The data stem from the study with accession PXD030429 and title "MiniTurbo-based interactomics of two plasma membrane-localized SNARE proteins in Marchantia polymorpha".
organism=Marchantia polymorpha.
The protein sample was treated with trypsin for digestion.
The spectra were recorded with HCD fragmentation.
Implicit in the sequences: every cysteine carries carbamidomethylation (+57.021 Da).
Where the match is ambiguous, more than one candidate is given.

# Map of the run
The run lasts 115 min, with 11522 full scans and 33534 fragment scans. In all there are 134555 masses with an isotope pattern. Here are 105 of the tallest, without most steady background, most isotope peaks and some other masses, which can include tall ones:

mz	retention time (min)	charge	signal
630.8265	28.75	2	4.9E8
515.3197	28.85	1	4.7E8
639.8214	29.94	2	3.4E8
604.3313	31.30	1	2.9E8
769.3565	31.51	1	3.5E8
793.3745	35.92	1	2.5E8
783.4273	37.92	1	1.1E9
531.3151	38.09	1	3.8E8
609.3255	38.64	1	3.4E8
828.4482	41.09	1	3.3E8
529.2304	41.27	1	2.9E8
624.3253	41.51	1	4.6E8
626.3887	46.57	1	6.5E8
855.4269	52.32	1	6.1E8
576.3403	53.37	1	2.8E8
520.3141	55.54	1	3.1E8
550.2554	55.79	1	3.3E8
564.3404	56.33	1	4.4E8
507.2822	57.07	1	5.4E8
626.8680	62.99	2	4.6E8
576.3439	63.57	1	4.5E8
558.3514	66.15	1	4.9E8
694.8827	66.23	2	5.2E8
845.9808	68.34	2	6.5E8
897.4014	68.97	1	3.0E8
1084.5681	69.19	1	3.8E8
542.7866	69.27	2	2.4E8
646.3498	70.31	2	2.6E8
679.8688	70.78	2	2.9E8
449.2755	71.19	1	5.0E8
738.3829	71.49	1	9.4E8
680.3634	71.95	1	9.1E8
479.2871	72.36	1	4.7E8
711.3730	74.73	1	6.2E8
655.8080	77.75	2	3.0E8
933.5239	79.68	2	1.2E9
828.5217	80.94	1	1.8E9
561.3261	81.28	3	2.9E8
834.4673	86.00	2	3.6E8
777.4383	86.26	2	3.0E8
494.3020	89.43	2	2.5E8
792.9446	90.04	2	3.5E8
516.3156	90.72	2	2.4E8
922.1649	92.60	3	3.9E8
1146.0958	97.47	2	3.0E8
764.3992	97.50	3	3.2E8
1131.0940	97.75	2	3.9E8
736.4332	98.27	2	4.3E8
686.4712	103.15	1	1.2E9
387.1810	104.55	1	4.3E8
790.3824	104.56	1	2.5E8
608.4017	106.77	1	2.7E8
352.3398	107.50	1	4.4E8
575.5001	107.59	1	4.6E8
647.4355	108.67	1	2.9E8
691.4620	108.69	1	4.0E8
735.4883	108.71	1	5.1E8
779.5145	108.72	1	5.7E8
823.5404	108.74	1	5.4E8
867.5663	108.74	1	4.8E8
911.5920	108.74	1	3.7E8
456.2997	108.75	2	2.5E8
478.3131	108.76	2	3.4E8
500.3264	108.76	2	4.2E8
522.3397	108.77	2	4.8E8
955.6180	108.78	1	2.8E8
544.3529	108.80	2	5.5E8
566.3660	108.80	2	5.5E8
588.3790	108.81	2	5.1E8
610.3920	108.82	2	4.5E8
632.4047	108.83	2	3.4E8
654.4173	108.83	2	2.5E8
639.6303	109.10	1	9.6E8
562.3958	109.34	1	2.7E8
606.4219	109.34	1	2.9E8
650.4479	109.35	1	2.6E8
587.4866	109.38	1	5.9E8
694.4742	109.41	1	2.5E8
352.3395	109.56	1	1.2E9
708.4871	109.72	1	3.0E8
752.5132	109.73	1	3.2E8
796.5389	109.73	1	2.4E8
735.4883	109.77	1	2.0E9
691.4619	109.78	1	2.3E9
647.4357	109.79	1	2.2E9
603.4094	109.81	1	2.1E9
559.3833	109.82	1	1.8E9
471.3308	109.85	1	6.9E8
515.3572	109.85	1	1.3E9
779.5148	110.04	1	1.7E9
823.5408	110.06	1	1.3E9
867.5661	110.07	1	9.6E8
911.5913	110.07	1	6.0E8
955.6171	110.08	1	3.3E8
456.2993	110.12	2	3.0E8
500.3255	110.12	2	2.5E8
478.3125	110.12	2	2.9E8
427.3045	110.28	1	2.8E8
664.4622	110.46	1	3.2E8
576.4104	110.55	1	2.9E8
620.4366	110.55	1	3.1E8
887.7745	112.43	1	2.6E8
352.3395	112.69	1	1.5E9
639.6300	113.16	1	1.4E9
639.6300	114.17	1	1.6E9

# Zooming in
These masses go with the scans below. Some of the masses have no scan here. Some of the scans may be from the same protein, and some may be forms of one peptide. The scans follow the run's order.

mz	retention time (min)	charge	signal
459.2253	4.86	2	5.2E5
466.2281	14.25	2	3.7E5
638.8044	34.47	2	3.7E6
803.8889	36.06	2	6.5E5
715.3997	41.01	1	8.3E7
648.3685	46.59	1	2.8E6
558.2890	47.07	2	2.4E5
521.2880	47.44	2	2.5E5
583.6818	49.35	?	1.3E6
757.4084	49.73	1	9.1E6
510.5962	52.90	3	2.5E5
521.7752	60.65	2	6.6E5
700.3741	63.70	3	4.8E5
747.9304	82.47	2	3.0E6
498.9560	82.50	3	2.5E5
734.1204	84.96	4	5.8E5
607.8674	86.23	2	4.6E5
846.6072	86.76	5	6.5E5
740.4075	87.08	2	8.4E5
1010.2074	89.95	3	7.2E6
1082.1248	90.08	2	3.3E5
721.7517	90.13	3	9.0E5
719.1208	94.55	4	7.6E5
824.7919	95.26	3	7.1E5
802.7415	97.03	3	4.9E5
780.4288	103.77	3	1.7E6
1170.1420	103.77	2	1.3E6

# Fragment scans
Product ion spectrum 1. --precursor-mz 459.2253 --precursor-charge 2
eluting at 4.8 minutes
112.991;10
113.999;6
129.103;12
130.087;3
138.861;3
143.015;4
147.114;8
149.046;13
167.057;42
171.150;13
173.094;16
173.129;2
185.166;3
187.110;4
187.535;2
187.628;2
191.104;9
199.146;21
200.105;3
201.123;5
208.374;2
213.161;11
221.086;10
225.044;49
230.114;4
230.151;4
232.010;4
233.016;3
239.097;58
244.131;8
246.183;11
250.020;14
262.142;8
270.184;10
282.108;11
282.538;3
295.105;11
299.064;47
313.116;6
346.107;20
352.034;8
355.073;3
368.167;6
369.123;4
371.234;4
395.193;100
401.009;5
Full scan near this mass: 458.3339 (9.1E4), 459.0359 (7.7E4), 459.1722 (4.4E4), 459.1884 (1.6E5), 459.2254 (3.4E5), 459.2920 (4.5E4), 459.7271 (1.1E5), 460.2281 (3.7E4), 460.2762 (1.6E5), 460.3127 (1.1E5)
Annotation: -
Likeliest peptide: no peptide assigned

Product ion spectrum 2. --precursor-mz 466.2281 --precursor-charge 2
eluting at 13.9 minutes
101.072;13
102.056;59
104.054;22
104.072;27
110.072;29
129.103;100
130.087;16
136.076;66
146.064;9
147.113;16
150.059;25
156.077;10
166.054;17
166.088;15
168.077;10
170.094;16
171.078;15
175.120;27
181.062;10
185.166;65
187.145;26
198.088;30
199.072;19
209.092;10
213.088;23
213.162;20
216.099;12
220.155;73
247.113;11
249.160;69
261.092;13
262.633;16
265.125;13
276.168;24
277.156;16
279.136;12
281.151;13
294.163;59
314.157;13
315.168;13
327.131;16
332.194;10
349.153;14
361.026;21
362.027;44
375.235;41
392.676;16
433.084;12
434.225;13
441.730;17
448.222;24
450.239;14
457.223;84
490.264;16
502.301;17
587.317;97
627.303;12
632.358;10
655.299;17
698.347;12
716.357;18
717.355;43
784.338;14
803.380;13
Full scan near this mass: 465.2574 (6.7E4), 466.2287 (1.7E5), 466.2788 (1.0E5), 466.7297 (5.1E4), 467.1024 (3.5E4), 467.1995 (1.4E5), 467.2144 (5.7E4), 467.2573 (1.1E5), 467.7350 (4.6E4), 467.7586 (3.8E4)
Annotation: 175.120 -> y1 +R | 276.168 -> y2 +T | 375.235 -> y3 +V | 490.264 -> y4 +D | 587.317 -> y5 +P | 294.163 -> y5^2 | 716.357 -> y6 +E | 216.099 -> b2 +QS | 698.347 -> y6-H2O | 198.088 -> b2-H2O | 199.072 -> b2-NH3 | 327.131 -> b3-H2O | 101.072 -> a1 | 457.223 -> precursor-H2O^2 | 102.056 -> E immonium
Likeliest peptide: QSEPDVTR
How sure: 99%
Also possible: -
From: Serine/threonine-protein phosphatase (AXG93_4295s1900, A0A176WBC8)

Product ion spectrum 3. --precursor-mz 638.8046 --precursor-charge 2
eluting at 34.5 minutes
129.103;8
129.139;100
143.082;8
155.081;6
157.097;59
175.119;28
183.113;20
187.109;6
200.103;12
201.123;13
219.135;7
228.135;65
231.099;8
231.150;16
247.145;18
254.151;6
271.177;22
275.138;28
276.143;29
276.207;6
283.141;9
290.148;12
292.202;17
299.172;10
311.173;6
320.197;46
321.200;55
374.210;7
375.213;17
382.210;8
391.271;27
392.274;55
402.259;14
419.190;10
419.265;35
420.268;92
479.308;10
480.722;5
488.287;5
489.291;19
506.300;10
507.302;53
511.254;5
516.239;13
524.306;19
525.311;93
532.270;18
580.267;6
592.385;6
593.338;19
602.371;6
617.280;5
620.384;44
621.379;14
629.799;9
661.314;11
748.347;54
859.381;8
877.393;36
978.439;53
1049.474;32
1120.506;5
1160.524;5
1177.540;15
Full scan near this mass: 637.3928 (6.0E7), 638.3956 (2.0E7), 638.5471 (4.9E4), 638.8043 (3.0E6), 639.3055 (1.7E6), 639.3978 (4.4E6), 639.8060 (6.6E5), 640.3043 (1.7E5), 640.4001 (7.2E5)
Annotation: 175.119 -> y1 +R | 290.148 -> y2 +D | 419.190 -> y3 +E | 532.270 -> y4 +L | 661.314 -> y5 +E | 748.347 -> y6 +S | 877.393 -> y7 +E | 978.439 -> y8 +T | 1049.474 -> y9 +A | 1120.506 -> y10 +A | 1177.540 -> y11 +G | 157.097 -> b2 +VG | 228.135 -> b3 +A | 299.172 -> b4 +A | 859.381 -> y7-H2O | 480.722 -> y8-H2O^2 | 516.239 -> y9-H2O^2 | 1160.524 -> y11-NH3 | 580.267 -> y11-H2O^2 | 382.210 -> b5-H2O | 511.254 -> b6-H2O | 129.103 -> a2 | 271.177 -> a4 | 629.799 -> precursor-H2O^2 | 200.103 -> int GAA
Likeliest peptide: VGAATESELEDR
How sure: 99%
Also possible: -
From: RuBisCO large subunit-binding protein subunit alpha, chloroplastic (AXG93_509s1240, A0A176WBB0)

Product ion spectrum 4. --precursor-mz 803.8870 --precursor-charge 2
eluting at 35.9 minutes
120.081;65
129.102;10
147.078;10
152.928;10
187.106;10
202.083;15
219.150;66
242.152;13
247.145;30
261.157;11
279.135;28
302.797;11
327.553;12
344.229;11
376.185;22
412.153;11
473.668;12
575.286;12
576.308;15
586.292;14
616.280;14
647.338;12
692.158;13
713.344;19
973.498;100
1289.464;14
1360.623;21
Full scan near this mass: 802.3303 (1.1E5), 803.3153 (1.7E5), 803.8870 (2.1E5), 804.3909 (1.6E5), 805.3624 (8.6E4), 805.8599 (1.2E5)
Annotation: 261.157 -> y2 +KN | 376.185 -> y3 +D | 576.308 -> y5 +TV | 647.338 -> y6 +A | 973.498 -> y10 | 1360.623 -> y14 | 247.145 -> b2 +FV | 616.280 -> b6-H2O | 219.150 -> a2 | 202.083 -> int SN | 120.081 -> F immonium
Likeliest peptide: FVSNGEPGTAATVDKN
How sure: 90%
Also possible: -
From: Peroxisomal membrane protein 11C (AXG93_411s1280, A0A176VH76)

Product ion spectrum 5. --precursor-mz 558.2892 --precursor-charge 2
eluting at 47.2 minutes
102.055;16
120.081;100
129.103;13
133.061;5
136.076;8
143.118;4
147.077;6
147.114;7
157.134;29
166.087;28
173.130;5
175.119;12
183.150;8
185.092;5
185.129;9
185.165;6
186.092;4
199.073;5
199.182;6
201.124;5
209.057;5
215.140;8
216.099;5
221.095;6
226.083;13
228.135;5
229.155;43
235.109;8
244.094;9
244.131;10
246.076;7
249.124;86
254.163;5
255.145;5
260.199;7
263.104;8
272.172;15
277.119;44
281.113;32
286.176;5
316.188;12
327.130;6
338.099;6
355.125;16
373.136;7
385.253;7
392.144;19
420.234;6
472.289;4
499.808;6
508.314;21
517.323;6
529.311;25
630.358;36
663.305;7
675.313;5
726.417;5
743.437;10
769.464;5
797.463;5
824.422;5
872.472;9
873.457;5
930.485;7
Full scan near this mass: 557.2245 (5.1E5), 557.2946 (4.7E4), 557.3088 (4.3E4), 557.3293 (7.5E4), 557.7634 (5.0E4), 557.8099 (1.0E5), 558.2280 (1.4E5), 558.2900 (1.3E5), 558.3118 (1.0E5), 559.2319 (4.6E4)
Annotation: 175.119 -> y1 +R | 272.172 -> y2 +P | 385.253 -> y3 +I | 472.289 -> y4 +S | 529.311 -> y5 +G | 630.358 -> y6 +T | 743.437 -> y7 +L | 244.094 -> b2 +EN | 373.136 -> b3 +E | 254.163 -> y2-H2O | 255.145 -> y2-NH3 | 726.417 -> y7-NH3 | 226.083 -> b2-H2O | 355.125 -> b3-H2O | 102.055 -> a1 | 216.099 -> a2
Likeliest peptide: ENELTGSIPR
How sure: 99%
Also possible: -
From: Leucine-rich repeat-containing N-terminal plant-type domain-containing protein (AXG93_3776s1040, A0A176VWY2)

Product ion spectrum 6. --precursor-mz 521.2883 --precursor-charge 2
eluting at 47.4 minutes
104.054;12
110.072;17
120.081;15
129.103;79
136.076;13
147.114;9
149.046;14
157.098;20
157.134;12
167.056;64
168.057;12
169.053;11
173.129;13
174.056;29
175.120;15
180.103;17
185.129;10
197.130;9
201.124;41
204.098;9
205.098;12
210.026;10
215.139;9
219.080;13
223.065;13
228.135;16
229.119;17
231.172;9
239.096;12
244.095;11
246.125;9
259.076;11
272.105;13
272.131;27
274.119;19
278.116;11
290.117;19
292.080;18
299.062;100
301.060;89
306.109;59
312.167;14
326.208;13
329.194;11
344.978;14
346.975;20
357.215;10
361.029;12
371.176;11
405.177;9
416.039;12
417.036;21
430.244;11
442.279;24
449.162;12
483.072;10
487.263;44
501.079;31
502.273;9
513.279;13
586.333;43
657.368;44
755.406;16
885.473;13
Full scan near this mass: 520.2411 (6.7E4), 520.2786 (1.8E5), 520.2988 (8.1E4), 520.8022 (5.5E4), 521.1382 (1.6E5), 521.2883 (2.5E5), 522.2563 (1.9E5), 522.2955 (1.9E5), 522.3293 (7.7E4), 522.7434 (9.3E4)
Annotation: 175.120 -> y1 +R | 329.194 -> y3 +PG | 430.244 -> y4 +T | 487.263 -> y5 +G | 586.333 -> y6 +V | 657.368 -> y7 +A | 885.473 -> y9 +DI | 157.098 -> b2 +GV | 312.167 -> y3-NH3 | 129.103 -> a2 | 228.135 -> int AVG
Likeliest peptide: GVDIAVGTPGR
How sure: 99%
Also possible: -
From: RNA helicase (AXG93_1615s1420, A0A176VUK2)

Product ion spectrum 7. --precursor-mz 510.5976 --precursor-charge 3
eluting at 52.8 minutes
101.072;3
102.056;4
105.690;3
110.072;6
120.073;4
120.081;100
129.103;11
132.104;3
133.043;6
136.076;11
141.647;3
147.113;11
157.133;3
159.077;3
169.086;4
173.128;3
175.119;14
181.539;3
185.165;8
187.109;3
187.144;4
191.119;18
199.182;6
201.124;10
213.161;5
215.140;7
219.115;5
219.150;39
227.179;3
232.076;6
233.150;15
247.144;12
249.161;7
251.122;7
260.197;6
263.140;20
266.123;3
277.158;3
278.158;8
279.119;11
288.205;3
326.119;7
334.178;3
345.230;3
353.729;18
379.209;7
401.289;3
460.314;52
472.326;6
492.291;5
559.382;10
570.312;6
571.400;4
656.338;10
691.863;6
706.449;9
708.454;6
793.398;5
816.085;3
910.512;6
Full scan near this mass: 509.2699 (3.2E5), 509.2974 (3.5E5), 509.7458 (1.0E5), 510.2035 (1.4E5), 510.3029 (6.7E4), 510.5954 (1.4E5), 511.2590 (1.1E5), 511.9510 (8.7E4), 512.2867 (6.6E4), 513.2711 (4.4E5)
Annotation: 175.119 -> y1 +R | 288.205 -> y2 +L | 401.289 -> y3 +L | 472.326 -> y4 +A | 571.400 -> y5 +V | 708.454 -> y6 +H | 910.512 -> y8 +SD | 570.312 -> y10^2 +TQ | 656.338 -> y12^2 +GD | 691.863 -> y13^2 +A | 219.115 -> b2 +FA | 191.119 -> a2 | 101.072 -> Q immonium | 110.072 -> H immonium | 120.081 -> F immonium
Likeliest peptide: FAGDTQSDHVALLR
How sure: 99%
Also possible: -
From: RNA helicase (AXG93_3491s1080, A0A176VMW9)

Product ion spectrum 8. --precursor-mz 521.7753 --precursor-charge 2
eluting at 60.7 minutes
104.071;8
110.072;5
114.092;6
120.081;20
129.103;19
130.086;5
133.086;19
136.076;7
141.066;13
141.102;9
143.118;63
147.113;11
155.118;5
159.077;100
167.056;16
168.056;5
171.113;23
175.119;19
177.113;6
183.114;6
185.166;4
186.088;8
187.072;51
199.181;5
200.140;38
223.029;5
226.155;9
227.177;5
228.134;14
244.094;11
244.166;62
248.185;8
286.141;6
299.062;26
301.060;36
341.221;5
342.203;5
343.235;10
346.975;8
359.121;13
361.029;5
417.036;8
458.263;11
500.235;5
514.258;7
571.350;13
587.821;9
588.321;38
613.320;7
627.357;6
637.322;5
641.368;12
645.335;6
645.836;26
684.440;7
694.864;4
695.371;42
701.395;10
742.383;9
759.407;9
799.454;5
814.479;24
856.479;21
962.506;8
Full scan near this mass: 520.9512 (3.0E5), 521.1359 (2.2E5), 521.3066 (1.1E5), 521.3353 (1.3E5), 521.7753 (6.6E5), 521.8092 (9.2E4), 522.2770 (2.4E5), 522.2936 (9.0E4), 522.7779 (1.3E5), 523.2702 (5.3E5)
Annotation: 147.113 -> y1 +K | 244.166 -> y2 +P | 343.235 -> y3 +V | 458.263 -> y4 +D | 571.350 -> y5 +I | 799.454 -> y7 +DL | 856.479 -> y8 +G | 187.072 -> b2 +DA | 244.094 -> b3 +G | 359.121 -> b4 +D | 129.103 -> y1-H2O | 130.086 -> y1-NH3 | 226.155 -> y2-H2O | 159.077 -> a2 | 286.141 -> int GDL | 342.203 -> int DLI
Likeliest peptide: DAGDLIDVPK
How sure: 99%
Also possible: -
From: RNA helicase (AXG93_1615s1420, A0A176VUK2)

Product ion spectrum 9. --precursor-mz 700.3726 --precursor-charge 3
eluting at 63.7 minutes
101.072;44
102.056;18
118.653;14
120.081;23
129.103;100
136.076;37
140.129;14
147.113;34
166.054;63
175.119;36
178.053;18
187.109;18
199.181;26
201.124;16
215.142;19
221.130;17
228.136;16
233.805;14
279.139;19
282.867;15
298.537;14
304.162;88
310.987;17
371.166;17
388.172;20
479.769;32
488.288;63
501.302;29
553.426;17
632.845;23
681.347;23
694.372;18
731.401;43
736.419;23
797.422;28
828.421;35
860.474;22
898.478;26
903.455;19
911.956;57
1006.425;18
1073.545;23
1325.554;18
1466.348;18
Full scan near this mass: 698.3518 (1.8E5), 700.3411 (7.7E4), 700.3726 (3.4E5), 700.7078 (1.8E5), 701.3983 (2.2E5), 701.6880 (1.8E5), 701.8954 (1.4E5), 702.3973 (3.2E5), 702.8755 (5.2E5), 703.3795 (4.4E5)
Annotation: 175.119 -> y1 +R | 304.162 -> y2 +E | 731.401 -> y6 | 479.769 -> y8^2 +VQ | 1073.545 -> y9 +D | 828.421 -> b8 | 898.478 -> b17^2 | 694.372 -> precursor-H2O^3 | 101.072 -> Q immonium | 102.056 -> E immonium
Likeliest peptide: KATNDNLAVVDVQALKDER
How sure: 90%
Also possible: -
From: Peroxisomal membrane protein 11C (AXG93_411s1280, A0A176VH76)

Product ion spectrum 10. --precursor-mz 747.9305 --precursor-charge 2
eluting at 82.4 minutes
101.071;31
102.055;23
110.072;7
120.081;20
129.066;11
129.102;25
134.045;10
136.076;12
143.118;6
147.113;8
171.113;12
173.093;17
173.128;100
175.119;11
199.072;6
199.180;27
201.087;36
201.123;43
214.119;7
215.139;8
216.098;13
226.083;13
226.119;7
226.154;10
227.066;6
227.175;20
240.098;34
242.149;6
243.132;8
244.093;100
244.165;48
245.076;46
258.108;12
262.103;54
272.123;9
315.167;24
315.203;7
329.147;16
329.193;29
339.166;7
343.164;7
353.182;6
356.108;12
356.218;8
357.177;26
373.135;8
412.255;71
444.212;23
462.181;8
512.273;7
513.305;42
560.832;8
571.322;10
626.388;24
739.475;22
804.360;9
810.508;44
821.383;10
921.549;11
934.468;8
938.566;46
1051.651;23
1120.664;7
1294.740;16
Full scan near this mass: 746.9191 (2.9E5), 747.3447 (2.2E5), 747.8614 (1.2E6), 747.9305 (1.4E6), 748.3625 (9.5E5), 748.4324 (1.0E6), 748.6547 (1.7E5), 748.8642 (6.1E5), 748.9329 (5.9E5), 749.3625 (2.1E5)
Annotation: 147.113 -> y1 +K | 244.165 -> y2 +P | 315.203 -> y3 +A | 412.255 -> y4 +P | 513.305 -> y5 +T | 626.388 -> y6 +L | 739.475 -> y7 +L | 810.508 -> y8 +A | 938.566 -> y9 +Q | 1051.651 -> y10 +L | 1294.740 -> y12 +NE | 201.123 -> b2 +TV | 315.167 -> b3 +N | 444.212 -> b4 +E | 129.102 -> y1-H2O | 226.154 -> y2-H2O | 921.549 -> y9-NH3 | 173.128 -> a2 | 199.180 -> int LL-CO | 214.119 -> int VN | 215.139 -> int LT | 216.098 -> int NE-CO | 226.083 -> int NE-H2O | 227.175 -> int LL | 242.149 -> int LQ | 243.132 -> int EL | 244.093 -> int NE | 339.166 -> int NEL-H2O | 343.164 -> int VNE | 357.177 -> int NEL | 101.071 -> Q immonium | 102.055 -> E immonium
Likeliest peptide: TVNELQALLTPAPK
How sure: 99%
Also possible: -
From: Peroxisomal membrane protein 11C (AXG93_411s1280, A0A176VH76)

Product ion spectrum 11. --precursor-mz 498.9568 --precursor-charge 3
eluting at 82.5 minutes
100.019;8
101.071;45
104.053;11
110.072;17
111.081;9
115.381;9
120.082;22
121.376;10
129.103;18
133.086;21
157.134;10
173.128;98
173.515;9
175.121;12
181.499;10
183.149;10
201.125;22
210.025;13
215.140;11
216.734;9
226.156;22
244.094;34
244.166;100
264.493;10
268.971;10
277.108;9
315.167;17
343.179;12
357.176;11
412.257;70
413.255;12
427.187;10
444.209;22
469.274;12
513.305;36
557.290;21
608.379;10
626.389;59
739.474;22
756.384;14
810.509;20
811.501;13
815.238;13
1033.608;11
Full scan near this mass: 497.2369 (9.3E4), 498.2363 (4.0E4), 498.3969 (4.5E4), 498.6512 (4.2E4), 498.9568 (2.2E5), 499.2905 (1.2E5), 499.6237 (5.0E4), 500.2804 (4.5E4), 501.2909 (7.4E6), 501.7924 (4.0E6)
The same neutral mass as scan 10, at another charge and at about the same time. The peaks in common include that scan's b3, b4, y2, y4, y5, y6, y7 and y8.
Annotation: 244.166 -> y2 +PK | 412.257 -> y4 +PA | 513.305 -> y5 +T | 626.389 -> y6 +L | 739.474 -> y7 +L | 810.509 -> y8 +A | 201.125 -> b2 +TV | 315.167 -> b3 +N | 444.209 -> b4 +E | 557.290 -> b5 +L | 756.384 -> b7 +QA | 129.103 -> y1-H2O | 226.156 -> y2-H2O | 608.379 -> y6-H2O | 427.187 -> b4-NH3 | 173.128 -> a2 | 215.140 -> int LT | 244.094 -> int NE | 357.176 -> int NEL | 101.071 -> Q immonium
Likeliest peptide: TVNELQALLTPAPK
How sure: 99%
Also possible: -
From: Peroxisomal membrane protein 11C (AXG93_411s1280, A0A176VH76)

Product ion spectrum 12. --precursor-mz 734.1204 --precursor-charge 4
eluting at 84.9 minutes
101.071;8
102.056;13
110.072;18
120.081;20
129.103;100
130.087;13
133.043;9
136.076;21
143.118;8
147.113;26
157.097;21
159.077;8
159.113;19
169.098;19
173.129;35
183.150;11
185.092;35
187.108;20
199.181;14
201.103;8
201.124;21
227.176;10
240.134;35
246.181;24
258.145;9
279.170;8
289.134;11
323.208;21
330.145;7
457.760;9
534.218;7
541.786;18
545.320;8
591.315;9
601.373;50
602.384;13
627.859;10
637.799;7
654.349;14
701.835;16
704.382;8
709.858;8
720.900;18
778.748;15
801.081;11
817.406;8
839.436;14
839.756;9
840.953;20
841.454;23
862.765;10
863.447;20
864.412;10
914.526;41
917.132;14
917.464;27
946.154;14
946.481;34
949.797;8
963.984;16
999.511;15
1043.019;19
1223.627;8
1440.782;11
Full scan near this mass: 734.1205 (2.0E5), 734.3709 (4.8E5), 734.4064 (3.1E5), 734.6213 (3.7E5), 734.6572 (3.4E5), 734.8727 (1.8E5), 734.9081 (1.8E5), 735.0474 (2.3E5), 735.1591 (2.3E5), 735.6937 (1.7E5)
Annotation: 147.113 -> y1 +K | 246.181 -> y2 +V | 704.382 -> y6 | 914.526 -> y8 +PL | 457.760 -> y8^2 | 709.858 -> y12^2 | 862.765 -> y22^3 | 917.132 -> y23^3 +Y | 946.154 -> y24^3 +S | 185.092 -> b2 +PS | 534.218 -> b5 +YAD | 637.799 -> b11^2 | 701.835 -> b12^2 +Q | 129.103 -> y1-H2O | 130.087 -> y1-NH3 | 330.145 -> b3-H2O | 157.097 -> a2 | 101.071 -> Q immonium | 102.056 -> E immonium | 133.043 -> C(cam) immonium | 136.076 -> Y immonium | 917.464 -> y23^3 13C | 946.481 -> y24^3 13C
Likeliest peptide: PSYADVDRQIEQLSECKPLSEIEVK
How sure: 90%
Also possible: -
From: Serine/threonine-protein phosphatase (AXG93_4295s1900, A0A176WBC8)

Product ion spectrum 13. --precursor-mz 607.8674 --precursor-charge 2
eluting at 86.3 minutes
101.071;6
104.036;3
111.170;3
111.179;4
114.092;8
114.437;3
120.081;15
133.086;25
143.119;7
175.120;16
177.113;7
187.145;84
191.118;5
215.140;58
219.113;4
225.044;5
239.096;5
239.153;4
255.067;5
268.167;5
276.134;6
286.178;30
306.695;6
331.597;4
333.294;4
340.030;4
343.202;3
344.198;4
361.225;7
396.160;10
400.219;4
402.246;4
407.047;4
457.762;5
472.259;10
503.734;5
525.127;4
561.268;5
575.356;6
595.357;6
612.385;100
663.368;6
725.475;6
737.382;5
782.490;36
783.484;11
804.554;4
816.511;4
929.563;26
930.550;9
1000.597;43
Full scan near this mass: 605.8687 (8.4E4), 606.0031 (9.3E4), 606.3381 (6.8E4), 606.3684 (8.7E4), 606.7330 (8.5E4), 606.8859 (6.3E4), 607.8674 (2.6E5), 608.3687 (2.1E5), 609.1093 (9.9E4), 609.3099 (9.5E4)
Annotation: 175.120 -> y1 +R | 402.246 -> y3 +IN | 612.385 -> y5 +PI | 306.695 -> y5^2 | 725.475 -> y6 +I | 782.490 -> y7 +G | 929.563 -> y8 +F | 1000.597 -> y9 +A | 215.140 -> b2 +TL | 286.178 -> b3 +A | 595.357 -> y5-NH3 | 268.167 -> b3-H2O | 472.259 -> b5-H2O | 187.145 -> a2 | 191.118 -> int AF-CO | 219.113 -> int AF | 276.134 -> int AFG | 120.081 -> F immonium
Likeliest peptide: TLAFGIPIINR
How sure: 99%
Also possible: -
From: RNA helicase (AXG93_1615s1420, A0A176VUK2)

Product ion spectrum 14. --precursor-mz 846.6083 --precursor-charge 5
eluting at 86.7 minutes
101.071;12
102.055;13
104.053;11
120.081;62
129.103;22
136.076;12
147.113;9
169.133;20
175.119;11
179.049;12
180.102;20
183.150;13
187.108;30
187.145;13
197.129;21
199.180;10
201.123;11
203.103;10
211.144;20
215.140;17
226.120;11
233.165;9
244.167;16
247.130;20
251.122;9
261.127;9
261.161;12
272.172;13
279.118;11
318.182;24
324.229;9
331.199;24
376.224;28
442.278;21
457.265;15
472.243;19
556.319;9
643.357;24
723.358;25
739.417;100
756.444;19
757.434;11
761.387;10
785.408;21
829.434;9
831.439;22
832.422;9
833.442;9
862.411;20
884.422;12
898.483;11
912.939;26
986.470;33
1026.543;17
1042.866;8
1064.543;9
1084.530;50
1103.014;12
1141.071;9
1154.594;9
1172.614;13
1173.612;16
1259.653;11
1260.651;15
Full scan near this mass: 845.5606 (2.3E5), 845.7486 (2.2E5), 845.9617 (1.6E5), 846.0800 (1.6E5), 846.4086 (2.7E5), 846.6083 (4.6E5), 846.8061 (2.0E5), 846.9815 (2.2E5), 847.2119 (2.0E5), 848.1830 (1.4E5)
Annotation: -
Likeliest peptide: none found

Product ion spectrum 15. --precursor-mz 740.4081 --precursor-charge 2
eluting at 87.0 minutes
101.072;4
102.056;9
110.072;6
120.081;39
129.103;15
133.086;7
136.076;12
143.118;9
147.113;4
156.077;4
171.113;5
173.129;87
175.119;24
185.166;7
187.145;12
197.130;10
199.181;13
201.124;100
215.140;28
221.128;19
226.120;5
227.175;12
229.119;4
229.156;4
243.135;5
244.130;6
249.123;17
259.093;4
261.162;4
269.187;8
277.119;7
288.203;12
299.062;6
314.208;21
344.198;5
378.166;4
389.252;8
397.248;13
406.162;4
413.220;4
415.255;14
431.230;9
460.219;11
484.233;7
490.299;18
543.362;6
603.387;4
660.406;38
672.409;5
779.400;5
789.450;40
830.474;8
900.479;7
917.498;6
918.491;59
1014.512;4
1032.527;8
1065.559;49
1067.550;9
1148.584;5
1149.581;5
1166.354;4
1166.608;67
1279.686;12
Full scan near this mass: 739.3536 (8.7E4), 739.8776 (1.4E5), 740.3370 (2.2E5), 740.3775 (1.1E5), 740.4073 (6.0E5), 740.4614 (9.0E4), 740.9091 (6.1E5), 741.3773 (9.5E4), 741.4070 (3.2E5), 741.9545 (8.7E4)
Annotation: 175.119 -> y1 +R | 288.203 -> y2 +L | 389.252 -> y3 +T | 490.299 -> y4 +T | 603.387 -> y5 +L | 660.406 -> y6 +G | 789.450 -> y7 +E | 918.491 -> y8 +E | 1065.559 -> y9 +F | 1166.608 -> y10 +T | 1279.686 -> y11 +I | 201.124 -> b2 +SL | 314.208 -> b3 +I | 415.255 -> b4 +T | 900.479 -> y8-H2O | 1149.581 -> y10-NH3 | 397.248 -> b4-H2O | 173.129 -> a2 | 143.118 -> int GL-CO | 171.113 -> int GL | 187.145 -> int IT-CO | 197.130 -> int IT-H2O | 199.181 -> int LI-CO | 215.140 -> int IT | 221.128 -> int TF-CO | 227.175 -> int LI | 249.123 -> int TF | 259.093 -> int EE | 277.119 -> int FE | 378.166 -> int TFE | 406.162 -> int FEE | 102.056 -> E immonium | 120.081 -> F immonium
Likeliest peptide: SLITFEEGLTTLR
How sure: 99%
Also possible: -
From: RNA helicase (AXG93_1615s1420, A0A176VUK2)

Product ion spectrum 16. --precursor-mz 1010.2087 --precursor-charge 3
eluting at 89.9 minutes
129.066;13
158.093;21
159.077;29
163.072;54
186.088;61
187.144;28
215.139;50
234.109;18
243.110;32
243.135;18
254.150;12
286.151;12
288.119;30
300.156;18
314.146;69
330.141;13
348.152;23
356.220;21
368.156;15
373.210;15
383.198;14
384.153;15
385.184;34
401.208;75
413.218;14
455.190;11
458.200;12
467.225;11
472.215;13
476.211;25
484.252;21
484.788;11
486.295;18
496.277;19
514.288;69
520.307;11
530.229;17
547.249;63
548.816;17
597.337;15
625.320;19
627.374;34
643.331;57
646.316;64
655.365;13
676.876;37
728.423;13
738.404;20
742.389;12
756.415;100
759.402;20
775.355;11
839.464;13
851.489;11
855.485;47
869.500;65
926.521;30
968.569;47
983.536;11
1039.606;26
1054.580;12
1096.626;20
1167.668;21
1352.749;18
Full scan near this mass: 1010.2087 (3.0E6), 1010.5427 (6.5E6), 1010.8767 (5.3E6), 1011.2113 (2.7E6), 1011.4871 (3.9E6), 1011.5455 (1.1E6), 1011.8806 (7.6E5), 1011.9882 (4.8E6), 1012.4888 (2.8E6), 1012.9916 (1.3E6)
Annotation: -
Likeliest peptide: unidentified

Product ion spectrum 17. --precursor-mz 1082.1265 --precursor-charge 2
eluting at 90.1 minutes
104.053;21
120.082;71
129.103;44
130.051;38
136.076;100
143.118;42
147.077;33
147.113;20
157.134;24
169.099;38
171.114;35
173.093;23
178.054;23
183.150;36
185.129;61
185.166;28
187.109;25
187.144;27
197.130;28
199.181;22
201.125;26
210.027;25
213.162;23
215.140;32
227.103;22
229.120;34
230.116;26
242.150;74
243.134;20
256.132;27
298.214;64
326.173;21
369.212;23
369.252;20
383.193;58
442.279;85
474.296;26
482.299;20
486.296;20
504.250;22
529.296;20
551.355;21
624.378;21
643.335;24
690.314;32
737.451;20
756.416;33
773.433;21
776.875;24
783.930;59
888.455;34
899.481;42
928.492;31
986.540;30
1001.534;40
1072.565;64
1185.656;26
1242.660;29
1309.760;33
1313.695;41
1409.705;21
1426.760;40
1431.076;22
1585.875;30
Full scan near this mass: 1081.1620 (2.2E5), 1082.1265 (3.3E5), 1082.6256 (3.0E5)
Annotation: 147.113 -> y1 +K | 474.296 -> y4 +VVE | 986.540 -> y10 | 529.296 -> y11^2 +A | 1242.660 -> y13 +AN | 1313.695 -> y14 +A | 185.129 -> b2 +AL | 298.214 -> b3 +L | 369.252 -> b4 +A | 624.378 -> b7 +PAS | 737.451 -> b8 +L | 129.103 -> y1-H2O | 157.134 -> a2
Likeliest peptide: ALLAPASLIAANAGVEGAVVVEK
How sure: 99%
Also possible: -
From: RuBisCO large subunit-binding protein subunit alpha, chloroplastic (AXG93_509s1240, A0A176WBB0)

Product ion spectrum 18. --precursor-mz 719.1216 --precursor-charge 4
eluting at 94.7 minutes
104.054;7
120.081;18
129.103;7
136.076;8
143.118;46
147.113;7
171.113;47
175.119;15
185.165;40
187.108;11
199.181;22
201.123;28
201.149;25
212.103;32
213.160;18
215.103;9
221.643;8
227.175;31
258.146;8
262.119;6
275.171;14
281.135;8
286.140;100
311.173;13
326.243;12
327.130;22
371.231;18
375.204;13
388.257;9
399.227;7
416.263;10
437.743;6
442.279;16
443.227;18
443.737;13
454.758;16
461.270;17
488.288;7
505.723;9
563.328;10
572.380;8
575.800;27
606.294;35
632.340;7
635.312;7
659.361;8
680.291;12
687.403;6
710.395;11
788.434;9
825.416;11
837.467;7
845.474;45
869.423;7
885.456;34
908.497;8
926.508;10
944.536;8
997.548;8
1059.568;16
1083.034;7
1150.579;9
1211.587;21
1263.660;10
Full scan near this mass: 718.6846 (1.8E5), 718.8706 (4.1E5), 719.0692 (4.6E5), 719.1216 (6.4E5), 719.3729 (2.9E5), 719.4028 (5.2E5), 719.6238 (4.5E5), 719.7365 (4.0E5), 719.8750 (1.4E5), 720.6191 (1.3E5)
Annotation: 175.119 -> y1 +R | 659.361 -> y5 | 885.456 -> y7 +PE | 443.227 -> y7^2 | 1211.587 -> y10 +PND | 606.294 -> y10^2 | 869.423 -> y14^2 | 825.416 -> y21^3 | 171.113 -> b2 +GL | 286.140 -> b3 +D | 399.227 -> b4 +I | 710.395 -> b13^2 | 143.118 -> a2 | 258.146 -> a3 | 371.231 -> a4 | 311.173 -> int PNV | 327.130 -> int PND | 120.081 -> F immonium
Likeliest peptide: GLDIPNVDLVVHFEIPNDPETFVHR as its M+1 isotope
How sure: 85%
Also possible: -
From: RNA helicase (AXG93_1615s1420, A0A176VUK2)

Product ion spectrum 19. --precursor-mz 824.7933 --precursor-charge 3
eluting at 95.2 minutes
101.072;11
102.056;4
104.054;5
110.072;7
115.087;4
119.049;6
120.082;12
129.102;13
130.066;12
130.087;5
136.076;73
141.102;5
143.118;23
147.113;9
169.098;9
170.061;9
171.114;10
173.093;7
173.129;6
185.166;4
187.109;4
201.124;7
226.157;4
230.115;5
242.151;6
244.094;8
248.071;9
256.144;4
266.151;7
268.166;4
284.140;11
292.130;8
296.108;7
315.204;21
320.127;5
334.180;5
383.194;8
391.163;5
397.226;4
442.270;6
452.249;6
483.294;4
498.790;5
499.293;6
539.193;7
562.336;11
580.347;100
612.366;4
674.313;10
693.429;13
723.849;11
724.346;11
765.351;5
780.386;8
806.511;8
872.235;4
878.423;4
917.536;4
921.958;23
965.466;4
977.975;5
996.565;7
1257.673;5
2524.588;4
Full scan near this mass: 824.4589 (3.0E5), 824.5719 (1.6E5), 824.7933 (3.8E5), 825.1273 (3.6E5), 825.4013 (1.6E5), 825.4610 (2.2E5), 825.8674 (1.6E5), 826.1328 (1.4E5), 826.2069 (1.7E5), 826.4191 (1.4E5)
Annotation: 147.113 -> y1 +K | 315.204 -> y3 +PA | 483.294 -> y5 +PA | 242.151 -> y5^2 | 580.347 -> y6 +P | 693.429 -> y7 +L | 806.511 -> y8 +L | 1257.673 -> y11 +CYQ | 201.124 -> b2 +VT | 442.270 -> b5 +GAL | 499.293 -> b6 +G | 612.366 -> b7 +L | 129.102 -> y1-H2O | 130.087 -> y1-NH3 | 996.565 -> b11-H2O | 173.129 -> a2 | 141.102 -> int PA-CO | 143.118 -> int LG-CO | 169.098 -> int PA | 171.114 -> int LG | 230.115 -> int TGA | 248.071 -> int SC | 266.151 -> int PPA | 292.130 -> int YQ | 539.193 -> int SCYQ | 101.072 -> Q immonium | 136.076 -> Y immonium
Likeliest peptide: VTGALGLTTSLISCYQLLPPAPAK as its M+1 isotope
How sure: 90%
Also possible: -
From: Peroxisomal membrane protein 11C (AXG93_411s1280, A0A176VH76)

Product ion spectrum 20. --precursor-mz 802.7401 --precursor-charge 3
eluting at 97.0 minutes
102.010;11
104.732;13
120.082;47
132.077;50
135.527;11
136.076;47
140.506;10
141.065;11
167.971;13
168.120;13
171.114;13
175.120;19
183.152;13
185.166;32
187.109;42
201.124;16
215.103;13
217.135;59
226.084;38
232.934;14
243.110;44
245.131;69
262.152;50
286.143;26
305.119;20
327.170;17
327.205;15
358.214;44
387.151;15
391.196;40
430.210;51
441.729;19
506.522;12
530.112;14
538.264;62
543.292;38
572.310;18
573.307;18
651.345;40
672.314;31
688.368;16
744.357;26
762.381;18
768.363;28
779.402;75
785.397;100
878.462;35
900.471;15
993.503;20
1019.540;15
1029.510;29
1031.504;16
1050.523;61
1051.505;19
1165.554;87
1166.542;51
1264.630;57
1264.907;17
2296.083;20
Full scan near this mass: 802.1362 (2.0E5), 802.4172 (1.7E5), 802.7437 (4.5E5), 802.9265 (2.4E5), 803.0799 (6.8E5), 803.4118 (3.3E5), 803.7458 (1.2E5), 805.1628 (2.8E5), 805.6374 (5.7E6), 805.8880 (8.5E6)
Annotation: 175.120 -> y1 +R | 262.152 -> y2 +S | 391.196 -> y3 +E | 538.264 -> y4 +F | 651.345 -> y5 +L | 779.402 -> y6 +Q | 878.462 -> y7 +V | 993.503 -> y8 +D | 1050.523 -> y9 +G | 1165.554 -> y10 +D | 1264.630 -> y11 +V | 243.110 -> b2 +NQ | 672.314 -> b6 | 785.397 -> b7 +I | 1029.510 -> b9 +PF | 762.381 -> y6-NH3 | 226.084 -> b2-NH3 | 768.363 -> b7-NH3 | 187.109 -> int VD-CO | 215.103 -> int VD | 217.135 -> int PF-CO | 245.131 -> int PF | 358.214 -> int IPF | 387.151 -> int VDGD | 430.210 -> int QPFG | 543.292 -> int PFGQI | 572.310 -> int PFIVD | 120.082 -> F immonium
Likeliest peptide: NQPFGQIPFIVDGDVQLFESR
How sure: 99%
Also possible: -
From: glutathione transferase (AXG93_2035s1010, A0A176VP78)

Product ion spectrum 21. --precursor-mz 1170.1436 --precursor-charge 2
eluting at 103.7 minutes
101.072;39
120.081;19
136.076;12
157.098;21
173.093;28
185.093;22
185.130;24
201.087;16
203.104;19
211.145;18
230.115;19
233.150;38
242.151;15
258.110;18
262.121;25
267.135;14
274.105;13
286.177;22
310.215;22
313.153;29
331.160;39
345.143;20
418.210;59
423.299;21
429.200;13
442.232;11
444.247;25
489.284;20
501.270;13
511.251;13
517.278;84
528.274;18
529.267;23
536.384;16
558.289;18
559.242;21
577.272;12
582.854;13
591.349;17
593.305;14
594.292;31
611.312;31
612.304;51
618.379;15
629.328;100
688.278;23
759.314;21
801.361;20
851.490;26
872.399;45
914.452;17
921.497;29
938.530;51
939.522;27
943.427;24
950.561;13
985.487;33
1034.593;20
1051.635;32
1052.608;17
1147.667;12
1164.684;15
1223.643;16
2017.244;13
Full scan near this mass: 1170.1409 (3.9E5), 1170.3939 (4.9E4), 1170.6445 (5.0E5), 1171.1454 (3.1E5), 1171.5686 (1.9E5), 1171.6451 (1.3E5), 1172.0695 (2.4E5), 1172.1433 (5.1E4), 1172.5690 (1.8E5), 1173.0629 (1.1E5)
Annotation: 233.150 -> y2 +TL | 203.104 -> b2 +TT | 331.160 -> b3 +Q | 444.247 -> b4 +L | 558.289 -> b5 +N | 629.328 -> b6 +A | 938.530 -> b9 +PLV | 1051.635 -> b10 +I | 1164.684 -> b11 +I | 286.177 -> y3-H2O | 185.093 -> b2-H2O | 313.153 -> b3-H2O | 611.312 -> b6-H2O | 612.304 -> b6-NH3 | 921.497 -> b9-NH3 | 1034.593 -> b10-NH3 | 1147.667 -> b11-NH3 | 258.110 -> int GEA | 274.105 -> int SGE | 310.215 -> int PLV | 345.143 -> int SGEA | 423.299 -> int PLVI | 429.200 -> int IAED | 536.384 -> int PLVII | 101.072 -> Q immonium
Likeliest peptide: TTQLNAPLVIIAEDVSGEALATL
How sure: 90%
Also possible: -
From: RuBisCO large subunit-binding protein subunit alpha, chloroplastic (AXG93_509s1240, A0A176WBB0)

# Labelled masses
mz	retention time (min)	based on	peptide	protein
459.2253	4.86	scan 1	unknown	-
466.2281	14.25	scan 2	QSEPDVTR	Serine/threonine-protein phosphatase (A0A176WBC8)
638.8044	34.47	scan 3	VGAATESELEDR	RuBisCO large subunit-binding protein subunit alpha, chloroplastic (A0A176WBB0)
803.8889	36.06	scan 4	FVSNGEPGTAATVDKN	Peroxisomal membrane protein 11C (A0A176VH76)
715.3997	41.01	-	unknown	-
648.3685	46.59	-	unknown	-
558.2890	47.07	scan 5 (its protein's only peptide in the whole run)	ENELTGSIPR	Leucine-rich repeat-containing N-terminal plant-type domain-containing protein (A0A176VWY2) (rests on one peptide)
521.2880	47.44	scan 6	GVDIAVGTPGR	RNA helicase (A0A176VUK2)
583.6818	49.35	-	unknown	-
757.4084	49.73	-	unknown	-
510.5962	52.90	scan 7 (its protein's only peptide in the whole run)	FAGDTQSDHVALLR	RNA helicase (A0A176VMW9) (rests on one peptide)
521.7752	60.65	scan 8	DAGDLIDVPK	RNA helicase (A0A176VUK2)
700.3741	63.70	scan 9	KATNDNLAVVDVQALKDER	Peroxisomal membrane protein 11C (A0A176VH76)
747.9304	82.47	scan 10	TVNELQALLTPAPK	Peroxisomal membrane protein 11C (A0A176VH76)
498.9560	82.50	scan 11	TVNELQALLTPAPK	Peroxisomal membrane protein 11C (A0A176VH76)
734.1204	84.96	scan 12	PSYADVDRQIEQLSECKPLSEIEVK	Serine/threonine-protein phosphatase (A0A176WBC8)
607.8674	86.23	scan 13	TLAFGIPIINR	RNA helicase (A0A176VUK2)
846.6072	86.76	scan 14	unknown	-
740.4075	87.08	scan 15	SLITFEEGLTTLR	RNA helicase (A0A176VUK2)
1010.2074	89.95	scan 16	unknown	-
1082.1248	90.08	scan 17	ALLAPASLIAANAGVEGAVVVEK	RuBisCO large subunit-binding protein subunit alpha, chloroplastic (A0A176WBB0)
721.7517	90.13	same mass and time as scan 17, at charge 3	ALLAPASLIAANAGVEGAVVVEK	RuBisCO large subunit-binding protein subunit alpha, chloroplastic (A0A176WBB0)
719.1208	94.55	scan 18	GLDIPNVDLVVHFEIPNDPETFVHR as its M+1 isotope	RNA helicase (A0A176VUK2)
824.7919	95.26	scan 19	VTGALGLTTSLISCYQLLPPAPAK as its M+1 isotope	Peroxisomal membrane protein 11C (A0A176VH76)
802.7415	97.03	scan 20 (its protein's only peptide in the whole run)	NQPFGQIPFIVDGDVQLFESR	glutathione transferase (A0A176VP78) (rests on one peptide)
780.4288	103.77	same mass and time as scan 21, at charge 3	TTQLNAPLVIIAEDVSGEALATL	RuBisCO large subunit-binding protein subunit alpha, chloroplastic (A0A176WBB0)
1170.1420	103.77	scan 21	TTQLNAPLVIIAEDVSGEALATL	RuBisCO large subunit-binding protein subunit alpha, chloroplastic (A0A176WBB0)

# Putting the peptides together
- Scans 2 and 12: 2 peptides of Serine/threonine-protein phosphatase (AXG93_4295s1900, A0A176WBC8). These scans cover residues 2-26 and 292-299 of its 306 residues.
- Scans 3, 17 and 21: 3 peptides of RuBisCO large subunit-binding protein subunit alpha, chloroplastic (AXG93_509s1240, A0A176WBB0). These scans cover residues 303-325, 444-455 and 511-533 of its 605 residues.
- Scans 4, 9, 10, 11 and 19: 4 peptides of Peroxisomal membrane protein 11C (AXG93_411s1280, A0A176VH76). These scans cover residues 38-53, 66-79, 162-180 and 219-242 of its 268 residues.
- Scans 6, 8, 13, 15 and 18: 5 peptides of RNA helicase (AXG93_1615s1420, A0A176VUK2). These scans cover residues 293-303, 368-378, 553-577, 681-693 and 758-767 of its 966 residues.